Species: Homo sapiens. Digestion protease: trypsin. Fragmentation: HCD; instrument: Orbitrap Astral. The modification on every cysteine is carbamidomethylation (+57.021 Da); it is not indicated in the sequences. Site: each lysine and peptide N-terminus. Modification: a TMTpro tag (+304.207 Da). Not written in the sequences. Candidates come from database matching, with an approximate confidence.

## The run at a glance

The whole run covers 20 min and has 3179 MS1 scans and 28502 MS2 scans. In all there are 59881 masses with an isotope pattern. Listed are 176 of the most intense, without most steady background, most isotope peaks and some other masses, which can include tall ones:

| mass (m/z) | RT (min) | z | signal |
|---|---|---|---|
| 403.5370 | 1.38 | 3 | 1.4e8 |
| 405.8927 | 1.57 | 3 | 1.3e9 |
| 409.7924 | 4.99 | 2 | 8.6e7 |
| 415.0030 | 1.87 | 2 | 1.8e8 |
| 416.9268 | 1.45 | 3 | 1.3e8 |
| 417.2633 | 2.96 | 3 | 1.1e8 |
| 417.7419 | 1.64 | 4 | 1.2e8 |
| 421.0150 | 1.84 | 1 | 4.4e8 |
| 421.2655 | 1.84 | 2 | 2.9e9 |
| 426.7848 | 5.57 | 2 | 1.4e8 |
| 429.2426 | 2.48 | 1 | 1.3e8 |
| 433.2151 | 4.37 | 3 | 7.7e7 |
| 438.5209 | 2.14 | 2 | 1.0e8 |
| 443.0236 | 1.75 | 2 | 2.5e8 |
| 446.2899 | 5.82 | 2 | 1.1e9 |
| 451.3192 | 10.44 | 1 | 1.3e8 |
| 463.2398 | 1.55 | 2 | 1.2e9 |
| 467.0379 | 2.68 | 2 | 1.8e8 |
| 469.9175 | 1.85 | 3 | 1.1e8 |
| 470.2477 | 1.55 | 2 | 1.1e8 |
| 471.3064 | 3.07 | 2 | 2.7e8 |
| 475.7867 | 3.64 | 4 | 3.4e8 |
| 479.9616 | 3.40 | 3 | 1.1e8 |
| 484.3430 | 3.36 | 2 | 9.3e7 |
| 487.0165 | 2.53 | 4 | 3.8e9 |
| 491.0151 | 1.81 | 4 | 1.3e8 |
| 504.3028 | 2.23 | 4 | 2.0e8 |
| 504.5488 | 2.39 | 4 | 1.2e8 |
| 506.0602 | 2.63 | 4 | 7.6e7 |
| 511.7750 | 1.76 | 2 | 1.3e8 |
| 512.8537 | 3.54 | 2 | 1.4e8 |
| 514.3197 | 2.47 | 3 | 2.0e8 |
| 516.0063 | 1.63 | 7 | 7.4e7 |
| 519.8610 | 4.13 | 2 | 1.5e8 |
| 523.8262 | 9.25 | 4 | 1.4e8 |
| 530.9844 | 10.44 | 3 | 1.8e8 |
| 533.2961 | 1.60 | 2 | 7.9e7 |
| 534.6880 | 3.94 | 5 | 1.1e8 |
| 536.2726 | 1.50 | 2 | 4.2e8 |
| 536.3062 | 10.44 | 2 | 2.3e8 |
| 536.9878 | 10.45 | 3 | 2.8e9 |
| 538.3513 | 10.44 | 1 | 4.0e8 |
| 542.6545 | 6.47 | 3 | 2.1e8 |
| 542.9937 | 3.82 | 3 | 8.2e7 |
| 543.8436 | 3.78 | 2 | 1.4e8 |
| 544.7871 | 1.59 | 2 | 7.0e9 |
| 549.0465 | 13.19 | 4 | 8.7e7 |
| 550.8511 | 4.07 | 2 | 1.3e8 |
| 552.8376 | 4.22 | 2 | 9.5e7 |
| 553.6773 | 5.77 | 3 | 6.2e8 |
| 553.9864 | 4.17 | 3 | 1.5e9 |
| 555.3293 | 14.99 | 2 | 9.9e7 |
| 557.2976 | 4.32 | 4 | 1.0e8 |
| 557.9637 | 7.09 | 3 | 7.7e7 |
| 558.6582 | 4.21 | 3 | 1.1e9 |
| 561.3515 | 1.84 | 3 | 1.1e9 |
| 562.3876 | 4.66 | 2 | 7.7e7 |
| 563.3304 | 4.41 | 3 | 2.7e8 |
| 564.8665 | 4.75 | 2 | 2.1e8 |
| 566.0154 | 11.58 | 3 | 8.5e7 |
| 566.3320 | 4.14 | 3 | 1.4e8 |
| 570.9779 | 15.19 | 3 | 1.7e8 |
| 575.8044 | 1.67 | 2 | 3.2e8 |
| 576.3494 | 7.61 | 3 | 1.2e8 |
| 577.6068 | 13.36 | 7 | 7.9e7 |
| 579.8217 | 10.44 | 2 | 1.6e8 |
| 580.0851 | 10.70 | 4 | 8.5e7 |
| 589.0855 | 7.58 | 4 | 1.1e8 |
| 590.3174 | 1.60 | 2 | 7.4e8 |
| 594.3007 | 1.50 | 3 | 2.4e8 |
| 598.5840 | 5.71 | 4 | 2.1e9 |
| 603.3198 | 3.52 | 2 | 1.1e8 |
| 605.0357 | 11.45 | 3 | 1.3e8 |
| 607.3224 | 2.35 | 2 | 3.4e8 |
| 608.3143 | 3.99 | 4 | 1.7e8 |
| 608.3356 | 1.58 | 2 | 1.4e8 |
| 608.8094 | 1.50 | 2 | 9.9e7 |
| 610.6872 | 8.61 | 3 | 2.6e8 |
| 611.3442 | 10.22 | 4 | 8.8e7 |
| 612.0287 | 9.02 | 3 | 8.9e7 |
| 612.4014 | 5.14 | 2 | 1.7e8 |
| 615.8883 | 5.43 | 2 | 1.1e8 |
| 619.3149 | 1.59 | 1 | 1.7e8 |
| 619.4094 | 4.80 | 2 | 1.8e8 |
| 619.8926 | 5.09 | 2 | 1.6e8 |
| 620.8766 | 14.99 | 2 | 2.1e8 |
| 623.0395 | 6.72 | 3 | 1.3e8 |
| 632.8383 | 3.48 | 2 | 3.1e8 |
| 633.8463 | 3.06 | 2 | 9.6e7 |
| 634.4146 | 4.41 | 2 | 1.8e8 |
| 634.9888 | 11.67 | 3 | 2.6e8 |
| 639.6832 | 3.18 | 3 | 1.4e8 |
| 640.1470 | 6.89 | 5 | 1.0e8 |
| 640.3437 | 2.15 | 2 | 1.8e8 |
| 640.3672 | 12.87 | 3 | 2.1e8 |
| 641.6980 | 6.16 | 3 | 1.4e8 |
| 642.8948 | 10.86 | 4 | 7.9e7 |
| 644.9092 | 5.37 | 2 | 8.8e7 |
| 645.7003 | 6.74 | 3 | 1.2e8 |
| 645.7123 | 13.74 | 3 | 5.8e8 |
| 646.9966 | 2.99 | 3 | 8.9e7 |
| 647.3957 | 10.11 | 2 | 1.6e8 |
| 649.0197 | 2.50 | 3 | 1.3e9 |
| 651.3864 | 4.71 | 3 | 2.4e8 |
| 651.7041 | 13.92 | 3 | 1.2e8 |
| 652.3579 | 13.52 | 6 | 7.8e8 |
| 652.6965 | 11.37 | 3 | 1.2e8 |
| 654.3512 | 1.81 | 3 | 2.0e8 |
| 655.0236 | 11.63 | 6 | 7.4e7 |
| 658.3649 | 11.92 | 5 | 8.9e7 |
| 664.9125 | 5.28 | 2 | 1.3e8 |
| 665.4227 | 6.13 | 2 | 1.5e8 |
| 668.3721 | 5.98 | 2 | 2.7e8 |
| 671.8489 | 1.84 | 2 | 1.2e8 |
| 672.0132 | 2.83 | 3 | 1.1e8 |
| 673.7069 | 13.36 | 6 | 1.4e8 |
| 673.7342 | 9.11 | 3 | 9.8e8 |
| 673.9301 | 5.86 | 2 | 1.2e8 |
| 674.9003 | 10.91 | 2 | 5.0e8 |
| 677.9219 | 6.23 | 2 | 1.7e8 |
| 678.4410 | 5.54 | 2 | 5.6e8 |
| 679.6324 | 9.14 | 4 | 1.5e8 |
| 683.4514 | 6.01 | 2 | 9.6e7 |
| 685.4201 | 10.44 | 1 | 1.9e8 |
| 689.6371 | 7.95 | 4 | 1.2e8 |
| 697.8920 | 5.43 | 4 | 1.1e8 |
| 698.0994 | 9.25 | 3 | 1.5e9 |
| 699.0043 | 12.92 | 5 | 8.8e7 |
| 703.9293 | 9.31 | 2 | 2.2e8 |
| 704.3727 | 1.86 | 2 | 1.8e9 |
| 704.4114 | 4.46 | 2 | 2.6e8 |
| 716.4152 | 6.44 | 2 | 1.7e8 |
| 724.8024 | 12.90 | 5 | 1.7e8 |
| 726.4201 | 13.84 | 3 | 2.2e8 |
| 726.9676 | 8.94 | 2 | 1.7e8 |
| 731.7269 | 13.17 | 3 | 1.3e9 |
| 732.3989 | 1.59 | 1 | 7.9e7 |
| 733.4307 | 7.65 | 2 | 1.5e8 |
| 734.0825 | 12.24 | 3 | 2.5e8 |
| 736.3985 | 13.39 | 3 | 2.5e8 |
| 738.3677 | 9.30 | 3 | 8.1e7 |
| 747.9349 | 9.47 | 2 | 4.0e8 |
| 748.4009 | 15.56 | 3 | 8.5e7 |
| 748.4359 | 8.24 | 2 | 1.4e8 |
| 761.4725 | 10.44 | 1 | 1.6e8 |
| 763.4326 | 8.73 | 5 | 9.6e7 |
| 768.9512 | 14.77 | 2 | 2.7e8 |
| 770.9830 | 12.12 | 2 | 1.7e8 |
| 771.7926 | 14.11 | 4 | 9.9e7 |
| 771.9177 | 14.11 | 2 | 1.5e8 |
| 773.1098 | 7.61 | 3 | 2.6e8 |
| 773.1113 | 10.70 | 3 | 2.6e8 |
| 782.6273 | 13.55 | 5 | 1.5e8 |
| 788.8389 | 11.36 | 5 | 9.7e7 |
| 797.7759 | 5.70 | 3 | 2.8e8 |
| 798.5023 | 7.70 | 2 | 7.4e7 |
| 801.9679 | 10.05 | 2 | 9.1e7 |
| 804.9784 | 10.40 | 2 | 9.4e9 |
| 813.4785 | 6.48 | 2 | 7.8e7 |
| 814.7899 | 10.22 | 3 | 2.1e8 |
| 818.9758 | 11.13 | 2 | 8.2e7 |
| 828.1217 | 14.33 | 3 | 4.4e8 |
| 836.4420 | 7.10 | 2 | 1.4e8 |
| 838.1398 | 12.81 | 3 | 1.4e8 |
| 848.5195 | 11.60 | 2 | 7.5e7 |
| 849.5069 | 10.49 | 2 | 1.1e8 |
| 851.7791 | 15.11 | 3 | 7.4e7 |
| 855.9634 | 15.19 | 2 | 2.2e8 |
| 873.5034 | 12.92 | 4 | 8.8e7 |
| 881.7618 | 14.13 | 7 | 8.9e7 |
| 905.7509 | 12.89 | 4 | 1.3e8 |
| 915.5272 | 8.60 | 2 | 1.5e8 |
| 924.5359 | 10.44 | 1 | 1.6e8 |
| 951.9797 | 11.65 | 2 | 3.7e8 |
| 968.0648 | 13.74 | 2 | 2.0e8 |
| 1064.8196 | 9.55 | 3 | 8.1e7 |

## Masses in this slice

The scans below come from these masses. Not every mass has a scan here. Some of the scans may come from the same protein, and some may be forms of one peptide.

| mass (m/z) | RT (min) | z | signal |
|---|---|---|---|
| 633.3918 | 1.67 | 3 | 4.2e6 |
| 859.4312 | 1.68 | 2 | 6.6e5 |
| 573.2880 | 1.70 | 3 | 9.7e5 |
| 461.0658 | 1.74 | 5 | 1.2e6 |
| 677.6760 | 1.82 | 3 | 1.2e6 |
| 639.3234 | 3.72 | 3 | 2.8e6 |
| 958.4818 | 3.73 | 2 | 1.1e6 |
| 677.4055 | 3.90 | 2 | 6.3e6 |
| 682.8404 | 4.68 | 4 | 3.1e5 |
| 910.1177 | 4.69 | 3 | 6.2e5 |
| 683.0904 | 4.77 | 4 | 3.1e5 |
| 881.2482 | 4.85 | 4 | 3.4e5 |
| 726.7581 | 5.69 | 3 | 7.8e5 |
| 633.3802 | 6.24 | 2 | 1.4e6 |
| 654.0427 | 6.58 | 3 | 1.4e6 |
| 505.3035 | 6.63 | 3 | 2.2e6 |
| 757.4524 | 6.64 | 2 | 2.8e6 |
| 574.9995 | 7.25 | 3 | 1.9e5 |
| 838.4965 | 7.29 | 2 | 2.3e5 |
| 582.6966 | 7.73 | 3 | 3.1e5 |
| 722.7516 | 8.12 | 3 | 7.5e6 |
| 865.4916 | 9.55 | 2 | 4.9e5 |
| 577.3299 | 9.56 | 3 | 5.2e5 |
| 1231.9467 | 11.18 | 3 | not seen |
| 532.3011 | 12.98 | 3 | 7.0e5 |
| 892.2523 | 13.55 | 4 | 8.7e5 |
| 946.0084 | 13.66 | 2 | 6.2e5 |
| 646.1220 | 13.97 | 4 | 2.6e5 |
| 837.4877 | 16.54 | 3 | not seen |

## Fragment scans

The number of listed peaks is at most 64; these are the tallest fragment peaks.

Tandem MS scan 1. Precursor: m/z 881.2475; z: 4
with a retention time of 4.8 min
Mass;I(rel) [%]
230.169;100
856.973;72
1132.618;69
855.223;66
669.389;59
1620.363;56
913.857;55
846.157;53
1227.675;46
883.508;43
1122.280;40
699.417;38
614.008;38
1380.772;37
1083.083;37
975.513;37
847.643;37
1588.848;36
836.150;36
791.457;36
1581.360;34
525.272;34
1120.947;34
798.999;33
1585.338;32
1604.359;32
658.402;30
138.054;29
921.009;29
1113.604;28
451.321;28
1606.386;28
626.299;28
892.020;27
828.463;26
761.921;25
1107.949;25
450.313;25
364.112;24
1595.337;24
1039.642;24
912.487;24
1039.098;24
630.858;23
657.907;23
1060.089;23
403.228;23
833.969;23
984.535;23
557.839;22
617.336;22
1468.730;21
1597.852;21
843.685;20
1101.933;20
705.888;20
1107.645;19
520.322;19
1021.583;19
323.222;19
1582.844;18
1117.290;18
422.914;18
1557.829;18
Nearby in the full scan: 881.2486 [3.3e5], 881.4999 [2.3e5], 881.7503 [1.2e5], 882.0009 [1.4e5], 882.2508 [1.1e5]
Fragment annotation:
ion	m/z
y1	451.321
b4++	520.322
y6++	657.907
y3	669.389
b8++	699.417
y9++	828.463
y10++	856.973
y11-NH3++	912.487
b18+++	913.857
y11++	921.009
b4	1039.642
y15++	1113.604
Possible identities:
1. NTSKGTVTGQVQGPEDKVNSMK, probability 90%

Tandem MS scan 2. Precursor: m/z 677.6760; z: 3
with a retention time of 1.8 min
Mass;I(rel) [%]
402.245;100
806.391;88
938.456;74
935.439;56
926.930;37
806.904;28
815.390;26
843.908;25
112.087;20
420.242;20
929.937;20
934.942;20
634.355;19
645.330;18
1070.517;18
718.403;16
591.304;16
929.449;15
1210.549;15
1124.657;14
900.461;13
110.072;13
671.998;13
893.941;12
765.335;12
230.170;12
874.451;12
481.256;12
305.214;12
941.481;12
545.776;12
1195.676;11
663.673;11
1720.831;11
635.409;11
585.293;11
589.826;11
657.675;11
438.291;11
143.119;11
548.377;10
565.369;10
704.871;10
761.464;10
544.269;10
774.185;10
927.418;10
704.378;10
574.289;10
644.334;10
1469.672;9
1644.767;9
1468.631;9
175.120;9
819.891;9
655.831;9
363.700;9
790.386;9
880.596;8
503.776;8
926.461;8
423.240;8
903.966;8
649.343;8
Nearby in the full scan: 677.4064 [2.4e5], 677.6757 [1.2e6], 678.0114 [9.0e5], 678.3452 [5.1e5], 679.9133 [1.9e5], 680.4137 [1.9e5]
Fragment annotation:
ion	m/z
imm(R-NH3)	112.087
y1	175.120
whole tag	305.214
y4	402.245
b1	420.242
b7++	481.256
b8++	545.776
y6	574.289
b4	591.304
y7	645.330
precursor-NH3+++	671.998
y18++	806.391
b15++	815.390
b16++	843.908
b17++	900.461
y11	941.481
y12	1070.517
Possible identities:
1. DGGGVRDEGPAAAGDGLGR, probability 99%

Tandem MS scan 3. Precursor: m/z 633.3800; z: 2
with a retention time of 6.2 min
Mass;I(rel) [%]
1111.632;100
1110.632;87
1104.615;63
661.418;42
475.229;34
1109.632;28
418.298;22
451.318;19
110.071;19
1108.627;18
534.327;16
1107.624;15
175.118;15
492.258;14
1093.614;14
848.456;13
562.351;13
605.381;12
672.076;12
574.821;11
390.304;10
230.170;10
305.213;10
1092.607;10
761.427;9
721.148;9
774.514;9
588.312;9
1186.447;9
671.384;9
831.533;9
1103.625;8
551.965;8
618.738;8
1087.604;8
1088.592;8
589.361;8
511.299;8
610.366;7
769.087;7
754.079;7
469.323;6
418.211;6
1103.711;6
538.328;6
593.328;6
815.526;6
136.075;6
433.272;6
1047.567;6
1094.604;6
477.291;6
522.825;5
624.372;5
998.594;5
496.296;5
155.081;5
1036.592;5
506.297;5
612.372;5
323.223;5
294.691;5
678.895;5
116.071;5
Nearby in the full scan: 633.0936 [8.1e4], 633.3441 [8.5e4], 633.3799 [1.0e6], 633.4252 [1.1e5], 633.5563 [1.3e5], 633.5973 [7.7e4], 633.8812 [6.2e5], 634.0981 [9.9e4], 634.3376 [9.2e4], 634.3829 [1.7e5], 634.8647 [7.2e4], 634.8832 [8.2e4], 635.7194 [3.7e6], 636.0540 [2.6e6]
Fragment annotation:
ion	m/z
imm(Y)	136.075
y1	175.118
whole tag	305.213
a1	390.304
y3-NH3	418.211
b1	418.298
y4-NH3	475.229
y4	492.258
b3	562.351
y5-NH3	588.312
precursor-H2O++	624.372
b4	661.418
y7	761.427
b5	774.514
b6	831.533
y8	848.456
Possible identities:
1. ISGVIGPYR, probability 99%

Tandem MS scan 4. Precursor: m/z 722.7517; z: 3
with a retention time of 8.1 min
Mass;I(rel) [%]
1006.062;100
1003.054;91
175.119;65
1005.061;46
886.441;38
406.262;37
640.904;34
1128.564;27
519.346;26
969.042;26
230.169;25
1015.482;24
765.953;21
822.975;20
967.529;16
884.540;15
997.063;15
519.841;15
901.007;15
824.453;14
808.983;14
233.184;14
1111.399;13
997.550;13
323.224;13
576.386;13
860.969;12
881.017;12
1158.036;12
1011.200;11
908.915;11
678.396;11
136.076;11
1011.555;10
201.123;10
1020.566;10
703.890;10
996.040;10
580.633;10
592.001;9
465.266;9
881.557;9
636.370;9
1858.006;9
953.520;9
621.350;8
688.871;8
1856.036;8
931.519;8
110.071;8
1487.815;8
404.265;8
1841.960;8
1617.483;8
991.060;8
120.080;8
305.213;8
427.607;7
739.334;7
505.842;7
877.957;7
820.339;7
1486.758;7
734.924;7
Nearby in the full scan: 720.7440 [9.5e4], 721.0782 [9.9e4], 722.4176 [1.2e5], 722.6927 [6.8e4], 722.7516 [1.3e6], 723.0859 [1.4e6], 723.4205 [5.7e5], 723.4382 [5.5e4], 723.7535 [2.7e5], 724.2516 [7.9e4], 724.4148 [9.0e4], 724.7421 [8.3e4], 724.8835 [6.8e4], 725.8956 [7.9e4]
Fragment annotation:
ion	m/z
imm(F)	120.080
imm(Y)	136.076
y1	175.119
whole tag	305.213
b1	406.262
b2	519.346
b4++	519.841
b5++	576.386
b6++	640.904
b8++	765.953
b9++	822.975
y11++	824.453
y7	886.441
b11-NH3++	931.519
y8	1015.482
y9	1128.564
Possible identities:
1. TISKLEYSNFSIR, probability 99%

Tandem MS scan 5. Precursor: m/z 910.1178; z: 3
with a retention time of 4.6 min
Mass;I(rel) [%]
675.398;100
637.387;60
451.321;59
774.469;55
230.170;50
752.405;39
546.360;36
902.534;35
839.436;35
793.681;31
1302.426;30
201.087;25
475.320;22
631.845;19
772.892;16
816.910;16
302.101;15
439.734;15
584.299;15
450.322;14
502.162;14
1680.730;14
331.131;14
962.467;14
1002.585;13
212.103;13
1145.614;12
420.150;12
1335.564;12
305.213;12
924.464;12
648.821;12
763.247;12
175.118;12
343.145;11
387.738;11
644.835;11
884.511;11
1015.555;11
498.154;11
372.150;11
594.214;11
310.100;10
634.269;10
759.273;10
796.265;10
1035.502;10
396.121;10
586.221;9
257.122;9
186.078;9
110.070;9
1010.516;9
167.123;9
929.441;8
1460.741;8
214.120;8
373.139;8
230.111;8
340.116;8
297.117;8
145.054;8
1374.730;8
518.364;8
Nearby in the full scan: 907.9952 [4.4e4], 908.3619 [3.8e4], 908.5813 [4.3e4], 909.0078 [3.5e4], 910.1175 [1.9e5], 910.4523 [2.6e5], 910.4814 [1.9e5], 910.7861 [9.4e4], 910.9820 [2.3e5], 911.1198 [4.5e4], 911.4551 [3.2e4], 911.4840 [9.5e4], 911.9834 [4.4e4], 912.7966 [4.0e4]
Fragment annotation:
ion	m/z
internal AE	201.087
internal QQ	257.122
internal DGE	302.101
whole tag	305.213
internal QQD	372.150
y1	451.321
b2	475.320
a3	518.364
b3	546.360
y3	637.387
b4	675.398
y4	752.405
b5	774.469
y5	839.436
b6-H2O	884.511
b6	902.534
b8	1145.614
y14-H2O	1680.730
Possible identities:
1. GLAEVQQDGEAEEGATSDGEK, probability 99%

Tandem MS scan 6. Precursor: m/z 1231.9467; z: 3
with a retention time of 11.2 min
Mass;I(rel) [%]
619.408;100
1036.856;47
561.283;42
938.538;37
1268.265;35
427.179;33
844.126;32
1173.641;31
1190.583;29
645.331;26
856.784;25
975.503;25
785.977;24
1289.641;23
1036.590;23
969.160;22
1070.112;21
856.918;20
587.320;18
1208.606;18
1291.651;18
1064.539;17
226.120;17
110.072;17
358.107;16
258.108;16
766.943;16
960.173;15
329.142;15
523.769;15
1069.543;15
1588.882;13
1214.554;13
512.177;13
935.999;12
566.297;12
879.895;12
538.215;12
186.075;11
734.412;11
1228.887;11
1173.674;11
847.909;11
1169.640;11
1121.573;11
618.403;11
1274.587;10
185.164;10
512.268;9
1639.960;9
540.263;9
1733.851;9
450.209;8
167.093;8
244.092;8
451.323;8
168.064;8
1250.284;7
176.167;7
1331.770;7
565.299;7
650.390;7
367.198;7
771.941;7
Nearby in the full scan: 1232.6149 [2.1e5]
Fragment annotation:
ion	m/z
y1	451.323
internal PAEEL	540.263
y8++	587.320
y3	619.408
b6-H2O	975.503
b7	1064.539
b8	1121.573
y8	1173.641
b9-H2O	1190.583
b9	1208.606
b10-H2O	1289.641
b14	1733.851
Possible identities:
1. TEVEETAGSVPAEELVEMDAEPQEAEPAK, probability 90%

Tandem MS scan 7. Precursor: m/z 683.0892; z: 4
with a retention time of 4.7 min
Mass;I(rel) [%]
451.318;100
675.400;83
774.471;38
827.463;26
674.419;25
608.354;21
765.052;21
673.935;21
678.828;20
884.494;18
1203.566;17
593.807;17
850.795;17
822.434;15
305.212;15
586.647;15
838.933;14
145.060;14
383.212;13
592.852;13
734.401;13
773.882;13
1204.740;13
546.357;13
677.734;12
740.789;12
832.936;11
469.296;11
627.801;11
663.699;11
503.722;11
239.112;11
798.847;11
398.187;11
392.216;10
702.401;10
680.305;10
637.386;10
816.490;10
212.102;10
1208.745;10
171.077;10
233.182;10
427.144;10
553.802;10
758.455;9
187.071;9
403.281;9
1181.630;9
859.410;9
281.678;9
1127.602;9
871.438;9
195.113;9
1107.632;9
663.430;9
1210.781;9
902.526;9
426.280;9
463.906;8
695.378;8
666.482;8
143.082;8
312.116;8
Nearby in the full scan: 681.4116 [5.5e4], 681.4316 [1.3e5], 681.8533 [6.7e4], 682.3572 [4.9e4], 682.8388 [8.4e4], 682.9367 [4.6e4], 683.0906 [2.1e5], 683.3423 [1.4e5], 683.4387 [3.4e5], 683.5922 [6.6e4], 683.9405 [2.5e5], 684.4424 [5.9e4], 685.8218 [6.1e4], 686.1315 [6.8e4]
Fragment annotation:
ion	m/z
y2-H2O++	281.678
whole tag	305.212
y1	451.318
b3	546.357
y3	637.386
b4	675.400
y4-H2O	734.401
b5	774.471
b6	902.526
b8-H2O	1127.602
Possible identities:
1. GLAEVQQDGEAEEGATSDGEK at M+1, probability 90%

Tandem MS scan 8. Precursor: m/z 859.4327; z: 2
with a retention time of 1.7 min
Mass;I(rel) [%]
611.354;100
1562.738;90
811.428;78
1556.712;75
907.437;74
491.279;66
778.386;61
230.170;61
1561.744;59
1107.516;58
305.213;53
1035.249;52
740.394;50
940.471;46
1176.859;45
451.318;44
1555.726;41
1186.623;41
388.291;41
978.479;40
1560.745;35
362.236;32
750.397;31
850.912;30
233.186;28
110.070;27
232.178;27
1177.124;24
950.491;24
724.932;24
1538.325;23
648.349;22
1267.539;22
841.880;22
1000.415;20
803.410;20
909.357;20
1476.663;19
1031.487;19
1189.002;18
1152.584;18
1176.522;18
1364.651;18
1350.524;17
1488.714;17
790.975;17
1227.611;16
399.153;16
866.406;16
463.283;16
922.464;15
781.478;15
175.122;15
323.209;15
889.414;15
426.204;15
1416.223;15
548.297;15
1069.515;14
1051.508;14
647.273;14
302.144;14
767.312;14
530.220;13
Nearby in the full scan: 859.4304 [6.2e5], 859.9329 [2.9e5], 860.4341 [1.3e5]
Fragment annotation:
ion	m/z
whole tag	305.213
b1	362.236
y1	451.318
a2	463.283
b2	491.279
b3	548.297
y2	611.354
y3	740.394
a5	750.397
b5	778.386
y4	811.428
precursor-NH3++	850.912
b6-H2O	889.414
b6	907.437
y5-H2O	922.464
y5	940.471
b7	978.479
y6-H2O	1051.508
y6	1069.515
b8	1107.516
b9	1267.539
Possible identities:
1. GEGTEEAECK, probability 99%

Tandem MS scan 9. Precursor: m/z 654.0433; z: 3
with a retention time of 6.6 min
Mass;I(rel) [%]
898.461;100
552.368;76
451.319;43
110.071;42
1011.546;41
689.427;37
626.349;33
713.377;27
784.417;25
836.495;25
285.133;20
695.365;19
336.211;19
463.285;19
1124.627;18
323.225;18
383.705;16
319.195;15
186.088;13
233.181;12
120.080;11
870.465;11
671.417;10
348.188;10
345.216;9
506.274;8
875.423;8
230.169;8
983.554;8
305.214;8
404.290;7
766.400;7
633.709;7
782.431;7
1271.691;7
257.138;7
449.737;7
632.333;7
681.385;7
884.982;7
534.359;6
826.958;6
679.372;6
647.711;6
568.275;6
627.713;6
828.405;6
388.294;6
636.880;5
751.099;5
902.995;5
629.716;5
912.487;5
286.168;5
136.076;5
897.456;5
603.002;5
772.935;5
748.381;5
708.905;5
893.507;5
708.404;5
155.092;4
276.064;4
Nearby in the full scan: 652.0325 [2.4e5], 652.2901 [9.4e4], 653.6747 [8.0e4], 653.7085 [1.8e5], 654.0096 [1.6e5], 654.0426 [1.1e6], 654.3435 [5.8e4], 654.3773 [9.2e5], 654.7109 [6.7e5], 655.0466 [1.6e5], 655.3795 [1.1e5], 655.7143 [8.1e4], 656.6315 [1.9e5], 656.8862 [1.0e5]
Fragment annotation:
ion	m/z
imm(H)	110.071
imm(F)	120.080
imm(Y)	136.076
internal AN	186.088
internal FH-CO	257.138
internal FH	285.133
whole tag	305.214
y3-H2O++	336.211
y3++	345.216
y1	451.319
b2	463.285
y2-H2O	534.359
y2	552.368
b3	626.349
y3-H2O	671.417
y3	689.427
b4-H2O	695.365
b4	713.377
b5-H2O	766.400
b5	784.417
y4	836.495
a6	870.465
b6	898.461
a7	983.554
b7	1011.546
b8	1124.627
b9	1271.691
Possible identities:
1. TGYSANIIFHTK, probability 99%

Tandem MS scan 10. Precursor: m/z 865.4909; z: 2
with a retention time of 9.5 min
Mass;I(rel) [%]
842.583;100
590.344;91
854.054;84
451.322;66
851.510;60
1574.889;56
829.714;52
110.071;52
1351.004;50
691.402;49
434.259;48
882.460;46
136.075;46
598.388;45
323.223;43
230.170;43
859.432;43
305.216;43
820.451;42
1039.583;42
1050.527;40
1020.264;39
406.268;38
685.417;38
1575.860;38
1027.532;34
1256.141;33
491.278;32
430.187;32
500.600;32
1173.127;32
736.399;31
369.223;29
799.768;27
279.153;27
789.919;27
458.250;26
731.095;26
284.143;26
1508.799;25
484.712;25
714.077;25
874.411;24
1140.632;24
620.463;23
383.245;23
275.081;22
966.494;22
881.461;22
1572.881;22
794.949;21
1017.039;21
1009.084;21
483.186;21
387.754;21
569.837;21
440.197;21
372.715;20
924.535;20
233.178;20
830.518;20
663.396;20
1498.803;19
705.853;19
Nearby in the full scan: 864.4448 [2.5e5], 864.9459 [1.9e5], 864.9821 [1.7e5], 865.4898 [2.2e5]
Fragment annotation:
ion	m/z
whole tag	305.216
a1	406.268
b1	434.259
y1	451.322
b2	491.278
b3	590.344
y2	598.388
a4	663.396
y3	685.417
b4	691.402
y5-H2O	924.535
y6	1039.583
y7	1140.632
Possible identities:
1. EGVTPWASFK, probability 99%

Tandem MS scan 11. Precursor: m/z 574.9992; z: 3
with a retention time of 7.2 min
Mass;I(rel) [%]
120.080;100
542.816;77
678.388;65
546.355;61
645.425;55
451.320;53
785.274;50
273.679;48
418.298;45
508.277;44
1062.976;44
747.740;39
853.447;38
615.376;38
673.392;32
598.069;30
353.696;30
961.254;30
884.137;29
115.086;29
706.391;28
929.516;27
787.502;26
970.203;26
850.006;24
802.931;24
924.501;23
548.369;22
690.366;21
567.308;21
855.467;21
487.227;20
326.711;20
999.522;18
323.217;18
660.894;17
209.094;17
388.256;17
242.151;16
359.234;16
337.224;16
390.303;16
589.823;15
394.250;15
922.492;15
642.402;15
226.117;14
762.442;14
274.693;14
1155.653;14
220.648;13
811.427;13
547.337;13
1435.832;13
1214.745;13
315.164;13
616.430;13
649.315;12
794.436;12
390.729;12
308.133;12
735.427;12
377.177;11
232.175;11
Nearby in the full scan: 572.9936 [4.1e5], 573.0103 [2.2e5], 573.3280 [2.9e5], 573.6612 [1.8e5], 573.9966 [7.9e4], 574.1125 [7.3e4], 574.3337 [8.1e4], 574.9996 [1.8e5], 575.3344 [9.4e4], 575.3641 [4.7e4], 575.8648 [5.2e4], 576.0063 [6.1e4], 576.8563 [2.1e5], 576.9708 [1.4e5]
Fragment annotation:
ion	m/z
imm(F)	120.080
y2++	274.693
y3++	323.217
a1	390.303
b1	418.298
y1	451.320
b2	546.355
y2	548.369
y3	645.425
a3	678.388
b3	706.391
b4	853.447
Possible identities:
1. LQCFPQPPK, probability 99%

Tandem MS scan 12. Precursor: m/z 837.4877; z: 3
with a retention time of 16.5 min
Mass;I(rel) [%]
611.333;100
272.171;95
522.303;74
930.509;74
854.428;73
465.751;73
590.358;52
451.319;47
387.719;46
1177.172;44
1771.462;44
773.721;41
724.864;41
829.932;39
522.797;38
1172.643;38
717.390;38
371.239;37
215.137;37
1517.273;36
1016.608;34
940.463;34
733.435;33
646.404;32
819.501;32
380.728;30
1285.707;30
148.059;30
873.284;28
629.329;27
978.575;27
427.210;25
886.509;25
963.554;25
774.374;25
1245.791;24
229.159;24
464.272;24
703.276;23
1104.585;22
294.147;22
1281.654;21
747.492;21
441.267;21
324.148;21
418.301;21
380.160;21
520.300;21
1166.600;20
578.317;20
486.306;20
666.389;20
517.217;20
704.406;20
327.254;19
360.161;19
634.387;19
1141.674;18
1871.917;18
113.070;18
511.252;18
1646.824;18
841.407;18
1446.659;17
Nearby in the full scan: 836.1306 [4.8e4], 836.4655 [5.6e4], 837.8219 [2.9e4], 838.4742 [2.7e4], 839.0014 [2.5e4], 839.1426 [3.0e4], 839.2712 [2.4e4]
Fragment annotation:
ion	m/z
y2	272.171
y3	371.239
b2	590.358
b4	704.406
y14++	733.435
b6	930.509
b8	1172.643
b9	1285.707
Possible identities:
1. WVGGPEIELIAIATGGRIVPR at M+2, probability 80%
2. something unlisted, probability 20%

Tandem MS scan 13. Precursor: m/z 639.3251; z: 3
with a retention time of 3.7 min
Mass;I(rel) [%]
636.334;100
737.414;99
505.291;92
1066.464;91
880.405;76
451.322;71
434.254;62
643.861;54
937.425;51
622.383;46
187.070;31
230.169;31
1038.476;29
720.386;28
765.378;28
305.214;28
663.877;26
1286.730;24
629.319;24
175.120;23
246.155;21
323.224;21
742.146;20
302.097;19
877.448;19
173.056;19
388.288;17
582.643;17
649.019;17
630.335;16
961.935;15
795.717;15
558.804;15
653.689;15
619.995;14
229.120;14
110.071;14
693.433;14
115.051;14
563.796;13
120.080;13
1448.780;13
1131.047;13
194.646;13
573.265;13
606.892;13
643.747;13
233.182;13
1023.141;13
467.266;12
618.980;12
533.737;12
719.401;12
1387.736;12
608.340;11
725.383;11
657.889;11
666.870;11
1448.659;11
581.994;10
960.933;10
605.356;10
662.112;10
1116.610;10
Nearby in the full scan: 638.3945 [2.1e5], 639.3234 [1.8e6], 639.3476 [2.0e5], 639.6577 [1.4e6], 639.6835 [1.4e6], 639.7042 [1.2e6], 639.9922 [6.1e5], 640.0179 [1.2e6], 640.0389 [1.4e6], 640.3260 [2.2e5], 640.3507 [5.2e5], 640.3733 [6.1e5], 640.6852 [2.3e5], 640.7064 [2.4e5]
Fragment annotation:
ion	m/z
internal DG	173.056
internal GE	187.070
internal ID	229.120
internal EDG	302.097
whole tag	305.214
b1	434.254
y1	451.322
b2	505.291
y3-NH3	605.356
a3	608.340
y3	622.383
b3	636.334
y4-H2O	719.401
y4-NH3	720.386
y4	737.414
b4	765.378
b5	880.405
b6	937.425
a7	1038.476
b7	1066.464
Possible identities:
1. EAMEDGEIDGNK, probability 99%

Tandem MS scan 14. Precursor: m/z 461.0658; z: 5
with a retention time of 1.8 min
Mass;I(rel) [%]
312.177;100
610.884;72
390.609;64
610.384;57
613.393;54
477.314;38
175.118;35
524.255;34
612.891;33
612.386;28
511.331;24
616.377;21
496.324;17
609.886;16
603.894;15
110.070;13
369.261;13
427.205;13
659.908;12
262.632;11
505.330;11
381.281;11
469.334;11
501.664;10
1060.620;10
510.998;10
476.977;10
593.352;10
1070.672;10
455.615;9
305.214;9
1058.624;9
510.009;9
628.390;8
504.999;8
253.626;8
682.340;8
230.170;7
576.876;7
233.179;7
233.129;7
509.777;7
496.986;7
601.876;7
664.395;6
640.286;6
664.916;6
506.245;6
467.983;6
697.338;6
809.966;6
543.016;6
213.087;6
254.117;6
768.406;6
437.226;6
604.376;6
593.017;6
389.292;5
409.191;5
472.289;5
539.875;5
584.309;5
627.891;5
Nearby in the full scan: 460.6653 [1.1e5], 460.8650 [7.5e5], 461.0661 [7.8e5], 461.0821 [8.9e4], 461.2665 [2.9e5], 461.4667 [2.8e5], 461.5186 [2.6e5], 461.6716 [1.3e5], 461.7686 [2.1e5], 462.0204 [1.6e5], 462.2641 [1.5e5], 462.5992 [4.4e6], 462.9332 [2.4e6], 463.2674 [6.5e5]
Fragment annotation:
ion	m/z
imm(H)	110.070
y1	175.118
y4-H2O++	253.626
y4-NH3++	254.117
y4++	262.632
whole tag	305.214
y2	312.177
b1++	369.261
b2+++	390.609
y3-H2O	409.191
y3	427.205
b4+++	477.314
y4-H2O	506.245
b5+++	510.998
b5+++ 13C	511.331
y4	524.255
b7+++	593.017
b7+++ 13C	593.352
Possible identities:
1. KKPYTMDPDHR at M+1, probability 99%

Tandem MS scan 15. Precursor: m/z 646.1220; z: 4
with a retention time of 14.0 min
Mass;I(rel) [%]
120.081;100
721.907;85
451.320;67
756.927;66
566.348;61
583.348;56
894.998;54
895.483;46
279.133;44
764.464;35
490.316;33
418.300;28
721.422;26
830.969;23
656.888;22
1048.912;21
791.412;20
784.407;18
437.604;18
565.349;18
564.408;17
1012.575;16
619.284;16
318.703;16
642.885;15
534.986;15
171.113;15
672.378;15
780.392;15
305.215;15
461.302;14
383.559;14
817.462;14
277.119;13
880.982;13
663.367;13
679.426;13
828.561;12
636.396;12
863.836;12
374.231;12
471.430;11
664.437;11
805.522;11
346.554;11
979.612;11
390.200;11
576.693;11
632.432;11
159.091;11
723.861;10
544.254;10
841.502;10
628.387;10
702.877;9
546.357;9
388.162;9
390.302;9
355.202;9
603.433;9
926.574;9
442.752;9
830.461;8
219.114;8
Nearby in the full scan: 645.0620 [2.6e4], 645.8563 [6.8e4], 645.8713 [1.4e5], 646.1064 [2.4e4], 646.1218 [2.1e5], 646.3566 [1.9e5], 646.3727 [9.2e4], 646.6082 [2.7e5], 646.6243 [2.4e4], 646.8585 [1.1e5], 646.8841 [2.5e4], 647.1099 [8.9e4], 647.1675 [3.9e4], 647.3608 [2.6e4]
Fragment annotation:
ion	m/z
imm(F)	120.081
imm(W)	159.091
whole tag	305.215
internal FEI	390.200
y1	451.320
b3++	490.316
y2	566.348
b4++	583.348
b5++	656.888
y3	679.426
b6++	721.422
b7++	756.927
b8++	830.461
b8++ 13C	830.969
b9++	894.998
b3	979.612
Possible identities:
1. KQNWFEAFEILDK at M+1, probability 99%

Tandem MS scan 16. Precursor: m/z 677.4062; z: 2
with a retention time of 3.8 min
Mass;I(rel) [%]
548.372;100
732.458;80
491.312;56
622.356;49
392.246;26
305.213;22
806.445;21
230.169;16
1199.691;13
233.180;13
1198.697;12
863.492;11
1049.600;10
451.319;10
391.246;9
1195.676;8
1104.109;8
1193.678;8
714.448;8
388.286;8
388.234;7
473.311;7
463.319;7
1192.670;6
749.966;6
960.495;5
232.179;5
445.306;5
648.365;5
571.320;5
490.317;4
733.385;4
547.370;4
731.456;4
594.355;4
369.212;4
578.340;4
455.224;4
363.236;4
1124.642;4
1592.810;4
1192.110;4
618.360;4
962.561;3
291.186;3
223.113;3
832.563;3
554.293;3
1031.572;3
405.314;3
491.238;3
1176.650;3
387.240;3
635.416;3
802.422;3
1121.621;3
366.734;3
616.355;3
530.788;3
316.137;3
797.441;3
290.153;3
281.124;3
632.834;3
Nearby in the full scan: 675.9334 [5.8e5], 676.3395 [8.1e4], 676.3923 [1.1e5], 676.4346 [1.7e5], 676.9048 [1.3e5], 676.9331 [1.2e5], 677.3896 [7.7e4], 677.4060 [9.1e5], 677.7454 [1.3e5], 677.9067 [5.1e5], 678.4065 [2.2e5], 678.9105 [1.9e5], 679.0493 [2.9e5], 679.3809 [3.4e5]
Fragment annotation: no assignments
Possible identities: no peptide assigned

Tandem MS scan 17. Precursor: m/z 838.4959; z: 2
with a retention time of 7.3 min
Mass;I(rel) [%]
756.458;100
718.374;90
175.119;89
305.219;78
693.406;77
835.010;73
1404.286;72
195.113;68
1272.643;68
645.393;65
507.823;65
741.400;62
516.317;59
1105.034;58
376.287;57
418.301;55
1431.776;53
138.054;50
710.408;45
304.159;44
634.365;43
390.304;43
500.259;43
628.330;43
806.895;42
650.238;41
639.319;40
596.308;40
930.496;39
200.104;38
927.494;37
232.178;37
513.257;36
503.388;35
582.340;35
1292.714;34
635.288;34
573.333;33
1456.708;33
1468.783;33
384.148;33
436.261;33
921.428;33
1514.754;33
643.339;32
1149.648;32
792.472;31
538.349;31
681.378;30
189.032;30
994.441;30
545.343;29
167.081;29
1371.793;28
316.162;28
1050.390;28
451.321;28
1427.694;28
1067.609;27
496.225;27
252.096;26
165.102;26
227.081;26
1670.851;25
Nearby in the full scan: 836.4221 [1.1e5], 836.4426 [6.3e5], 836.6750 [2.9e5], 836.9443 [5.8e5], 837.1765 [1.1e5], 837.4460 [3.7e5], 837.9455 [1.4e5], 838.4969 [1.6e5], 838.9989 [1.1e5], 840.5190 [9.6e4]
Fragment annotation:
ion	m/z
a1	390.304
b1	418.301
y1	451.321
y2	538.349
b4	693.406
y4	756.458
b5	792.472
Possible identities:
1. LTSSVQAFSK, probability 90%

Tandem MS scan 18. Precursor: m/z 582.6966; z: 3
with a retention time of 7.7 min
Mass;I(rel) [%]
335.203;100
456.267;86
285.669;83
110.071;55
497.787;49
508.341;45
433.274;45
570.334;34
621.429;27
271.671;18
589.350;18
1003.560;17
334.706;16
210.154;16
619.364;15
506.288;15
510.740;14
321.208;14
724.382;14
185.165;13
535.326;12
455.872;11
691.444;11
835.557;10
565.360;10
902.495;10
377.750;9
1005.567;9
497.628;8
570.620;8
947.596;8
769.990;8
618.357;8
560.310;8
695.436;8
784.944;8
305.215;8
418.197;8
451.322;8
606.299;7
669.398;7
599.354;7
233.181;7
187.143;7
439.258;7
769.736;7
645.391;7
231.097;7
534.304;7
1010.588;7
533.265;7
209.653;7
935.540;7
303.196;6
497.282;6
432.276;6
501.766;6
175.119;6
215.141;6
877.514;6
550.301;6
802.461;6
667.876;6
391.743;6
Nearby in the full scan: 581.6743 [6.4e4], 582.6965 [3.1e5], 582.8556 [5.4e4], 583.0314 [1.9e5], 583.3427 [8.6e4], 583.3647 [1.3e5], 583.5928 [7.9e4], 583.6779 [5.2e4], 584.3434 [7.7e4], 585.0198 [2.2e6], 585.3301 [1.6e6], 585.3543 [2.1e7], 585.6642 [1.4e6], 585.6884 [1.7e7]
Fragment annotation:
ion	m/z
imm(H)	110.071
internal ET	231.097
b2++	285.669
whole tag	305.215
b3++	335.203
b4++	391.743
b1	433.274
y1	451.322
b5++	456.267
b6-H2O++	497.787
y2	508.341
b2	570.334
y3	621.429
b3	669.398
y5	835.557
Possible identities:
1. QHVIETLIGK, probability 99%

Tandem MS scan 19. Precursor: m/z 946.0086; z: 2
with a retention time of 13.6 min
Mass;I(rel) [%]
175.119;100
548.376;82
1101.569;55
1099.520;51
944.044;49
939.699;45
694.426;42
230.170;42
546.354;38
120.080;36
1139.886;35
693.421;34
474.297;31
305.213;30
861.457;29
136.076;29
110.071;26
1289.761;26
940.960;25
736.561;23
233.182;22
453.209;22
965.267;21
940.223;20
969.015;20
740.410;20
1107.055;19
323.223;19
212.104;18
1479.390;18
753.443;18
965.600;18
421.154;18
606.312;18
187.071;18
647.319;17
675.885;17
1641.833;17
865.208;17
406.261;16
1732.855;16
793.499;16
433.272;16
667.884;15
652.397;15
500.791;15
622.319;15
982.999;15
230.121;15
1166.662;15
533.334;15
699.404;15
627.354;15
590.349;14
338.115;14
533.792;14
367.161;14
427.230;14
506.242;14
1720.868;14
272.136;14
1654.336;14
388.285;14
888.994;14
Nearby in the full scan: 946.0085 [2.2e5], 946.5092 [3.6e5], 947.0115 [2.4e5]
Fragment annotation:
ion	m/z
imm(F)	120.080
imm(Y)	136.076
y1	175.119
y2-H2O	272.136
whole tag	305.213
internal PYC	421.154
b1	433.272
y3	453.209
b2	546.354
internal PYCIL	647.319
b3	693.421
y8	1099.520
Possible identities:
1. QLFVPYCILYDR, probability 99%

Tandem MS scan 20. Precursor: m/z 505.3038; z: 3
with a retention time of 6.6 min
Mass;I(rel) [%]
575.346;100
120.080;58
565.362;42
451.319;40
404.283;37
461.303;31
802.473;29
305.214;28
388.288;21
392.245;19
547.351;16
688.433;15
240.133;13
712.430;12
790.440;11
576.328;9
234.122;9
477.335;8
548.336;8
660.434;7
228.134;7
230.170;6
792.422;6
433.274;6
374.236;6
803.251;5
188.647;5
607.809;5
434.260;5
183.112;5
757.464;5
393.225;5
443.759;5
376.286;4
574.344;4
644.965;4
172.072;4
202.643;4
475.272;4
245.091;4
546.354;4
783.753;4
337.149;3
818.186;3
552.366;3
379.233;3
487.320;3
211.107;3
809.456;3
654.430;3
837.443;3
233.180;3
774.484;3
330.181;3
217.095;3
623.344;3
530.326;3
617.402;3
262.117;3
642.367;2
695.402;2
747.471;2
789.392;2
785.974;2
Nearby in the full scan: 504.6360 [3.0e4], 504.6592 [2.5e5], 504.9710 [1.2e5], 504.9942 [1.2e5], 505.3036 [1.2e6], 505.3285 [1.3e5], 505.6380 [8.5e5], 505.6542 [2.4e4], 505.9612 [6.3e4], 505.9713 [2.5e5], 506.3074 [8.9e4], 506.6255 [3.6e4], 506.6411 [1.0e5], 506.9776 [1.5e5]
Fragment annotation:
ion	m/z
imm(F)	120.080
internal GN	172.072
internal NL	228.134
internal NF-CO	234.122
internal NF	262.117
whole tag	305.214
a1	376.286
b1	404.283
y1	451.319
b2	461.303
a3	547.351
y2-NH3	548.336
y2	565.362
b3	575.346
a4	660.434
b4	688.433
y3-NH3	695.402
y3	712.430
b5	802.473
Possible identities:
1. VGNLNFNK, probability 99%

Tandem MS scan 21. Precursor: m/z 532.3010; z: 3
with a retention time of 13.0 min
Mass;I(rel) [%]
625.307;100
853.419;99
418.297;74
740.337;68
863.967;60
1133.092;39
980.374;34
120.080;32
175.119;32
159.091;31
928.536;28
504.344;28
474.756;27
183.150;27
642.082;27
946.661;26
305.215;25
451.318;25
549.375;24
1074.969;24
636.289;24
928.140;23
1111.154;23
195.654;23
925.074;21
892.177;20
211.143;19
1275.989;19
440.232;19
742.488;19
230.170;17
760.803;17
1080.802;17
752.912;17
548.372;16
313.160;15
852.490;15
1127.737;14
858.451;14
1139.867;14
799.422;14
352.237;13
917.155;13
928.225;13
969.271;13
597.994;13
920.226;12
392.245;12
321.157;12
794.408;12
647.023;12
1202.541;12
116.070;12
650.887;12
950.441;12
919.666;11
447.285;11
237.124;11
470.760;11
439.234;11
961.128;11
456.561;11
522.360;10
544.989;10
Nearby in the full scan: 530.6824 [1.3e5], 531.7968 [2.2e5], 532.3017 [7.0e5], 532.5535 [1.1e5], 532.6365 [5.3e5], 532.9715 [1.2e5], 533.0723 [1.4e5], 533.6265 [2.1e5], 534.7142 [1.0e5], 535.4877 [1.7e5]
Fragment annotation:
ion	m/z
imm(W)	159.091
y1	175.119
whole tag	305.215
y4++	313.160
y2-NH3	321.157
b1	418.297
y3	439.234
y7-H2O++	474.756
a2	504.344
y4	625.307
y5	740.337
b4	742.488
y6	853.419
Possible identities:
1. INPLLDWTYR, probability 99%

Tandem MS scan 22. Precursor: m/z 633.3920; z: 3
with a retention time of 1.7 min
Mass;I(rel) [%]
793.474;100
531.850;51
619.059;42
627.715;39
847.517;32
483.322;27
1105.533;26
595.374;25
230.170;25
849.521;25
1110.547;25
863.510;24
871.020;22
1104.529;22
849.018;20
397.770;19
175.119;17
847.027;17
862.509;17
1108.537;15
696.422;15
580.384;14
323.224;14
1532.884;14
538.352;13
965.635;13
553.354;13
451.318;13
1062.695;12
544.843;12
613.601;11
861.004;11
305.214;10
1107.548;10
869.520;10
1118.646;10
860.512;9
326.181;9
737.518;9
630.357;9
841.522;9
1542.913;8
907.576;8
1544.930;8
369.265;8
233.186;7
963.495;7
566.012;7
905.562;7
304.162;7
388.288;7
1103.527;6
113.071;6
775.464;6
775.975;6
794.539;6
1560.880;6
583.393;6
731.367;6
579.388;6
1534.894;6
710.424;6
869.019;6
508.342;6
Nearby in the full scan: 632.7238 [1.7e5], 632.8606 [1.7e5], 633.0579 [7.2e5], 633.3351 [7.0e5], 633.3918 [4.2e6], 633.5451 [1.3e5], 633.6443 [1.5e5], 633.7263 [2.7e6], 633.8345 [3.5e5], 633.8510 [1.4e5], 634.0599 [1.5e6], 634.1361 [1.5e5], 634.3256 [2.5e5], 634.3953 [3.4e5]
Fragment annotation: no assignments
Possible identities: not identified

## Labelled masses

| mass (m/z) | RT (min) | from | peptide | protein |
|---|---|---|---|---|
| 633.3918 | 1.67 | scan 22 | no label | - |
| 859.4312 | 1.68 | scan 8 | GEGTEEAECK | AKAP12 |
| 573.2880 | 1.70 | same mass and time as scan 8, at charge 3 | GEGTEEAECK | AKAP12 |
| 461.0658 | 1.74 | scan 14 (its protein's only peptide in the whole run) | KKPYTMDPDHR at M+1 | AP3B1 (rests on one peptide) |
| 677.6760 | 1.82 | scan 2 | DGGGVRDEGPAAAGDGLGR | SLC12A2 |
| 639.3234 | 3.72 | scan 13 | EAMEDGEIDGNK | NCL |
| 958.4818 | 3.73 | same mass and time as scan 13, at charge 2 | EAMEDGEIDGNK | NCL |
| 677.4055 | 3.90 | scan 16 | no label | - |
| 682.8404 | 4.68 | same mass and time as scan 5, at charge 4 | GLAEVQQDGEAEEGATSDGEK | AKAP12 |
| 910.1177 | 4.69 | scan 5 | GLAEVQQDGEAEEGATSDGEK | AKAP12 |
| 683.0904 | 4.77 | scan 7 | GLAEVQQDGEAEEGATSDGEK at M+1 | AKAP12 |
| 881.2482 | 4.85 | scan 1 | NTSKGTVTGQVQGPEDKVNSMK | ACYP2 |
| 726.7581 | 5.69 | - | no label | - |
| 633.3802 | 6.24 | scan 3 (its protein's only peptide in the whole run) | ISGVIGPYR | LAMB1 (rests on one peptide) |
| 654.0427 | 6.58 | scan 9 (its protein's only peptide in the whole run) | TGYSANIIFHTK | OSBPL9 (rests on one peptide) |
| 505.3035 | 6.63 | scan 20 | VGNLNFNK | NCL |
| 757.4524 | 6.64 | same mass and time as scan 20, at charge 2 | VGNLNFNK | NCL |
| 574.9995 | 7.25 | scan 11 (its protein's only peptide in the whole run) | LQCFPQPPK | CYP4F11 (or a close relative) (rests on one peptide) |
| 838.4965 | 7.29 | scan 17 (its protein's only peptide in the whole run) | LTSSVQAFSK | CTNNAL1 (rests on one peptide) |
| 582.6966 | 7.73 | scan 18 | QHVIETLIGK | CCT5 |
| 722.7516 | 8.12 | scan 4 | TISKLEYSNFSIR | ACYP2 |
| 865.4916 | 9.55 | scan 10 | EGVTPWASFK | AKAP12 |
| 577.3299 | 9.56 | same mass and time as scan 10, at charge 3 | EGVTPWASFK | AKAP12 |
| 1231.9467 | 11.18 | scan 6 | TEVEETAGSVPAEELVEMDAEPQEAEPAK | AKAP12 |
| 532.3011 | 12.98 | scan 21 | INPLLDWTYR | FLAD1 |
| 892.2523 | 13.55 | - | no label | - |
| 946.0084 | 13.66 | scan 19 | QLFVPYCILYDR | FLAD1 |
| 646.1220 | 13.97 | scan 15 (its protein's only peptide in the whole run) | KQNWFEAFEILDK at M+1 | CPVL (rests on one peptide) |
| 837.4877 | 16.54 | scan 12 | WVGGPEIELIAIATGGRIVPR at M+2 (uncertain) | CCT5, if the peptide is right |

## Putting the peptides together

- Scans 1 and 4: 2 peptides of Acylphosphatase-2 (ACYP2, P14621). These scans cover residues 42-63 and 86-98 of its 99 residues.
- Scans 5, 6, 7, 8 and 10: 4 peptides of A-kinase anchor protein 12 (AKAP12, Q02952). These scans cover residues 433-461, 582-602, 605-614 and 1306-1315 of its 1782 residues.
- Scans 13 and 20: 2 peptides of Nucleolin (NCL, P19338). These scans cover residues 311-318 and 628-639 of its 710 residues.
- Scans 19 and 21: 2 peptides of FAD synthase (FLAD1, Q8NFF5). These scans cover residues 514-523 and 531-542 of its 587 residues.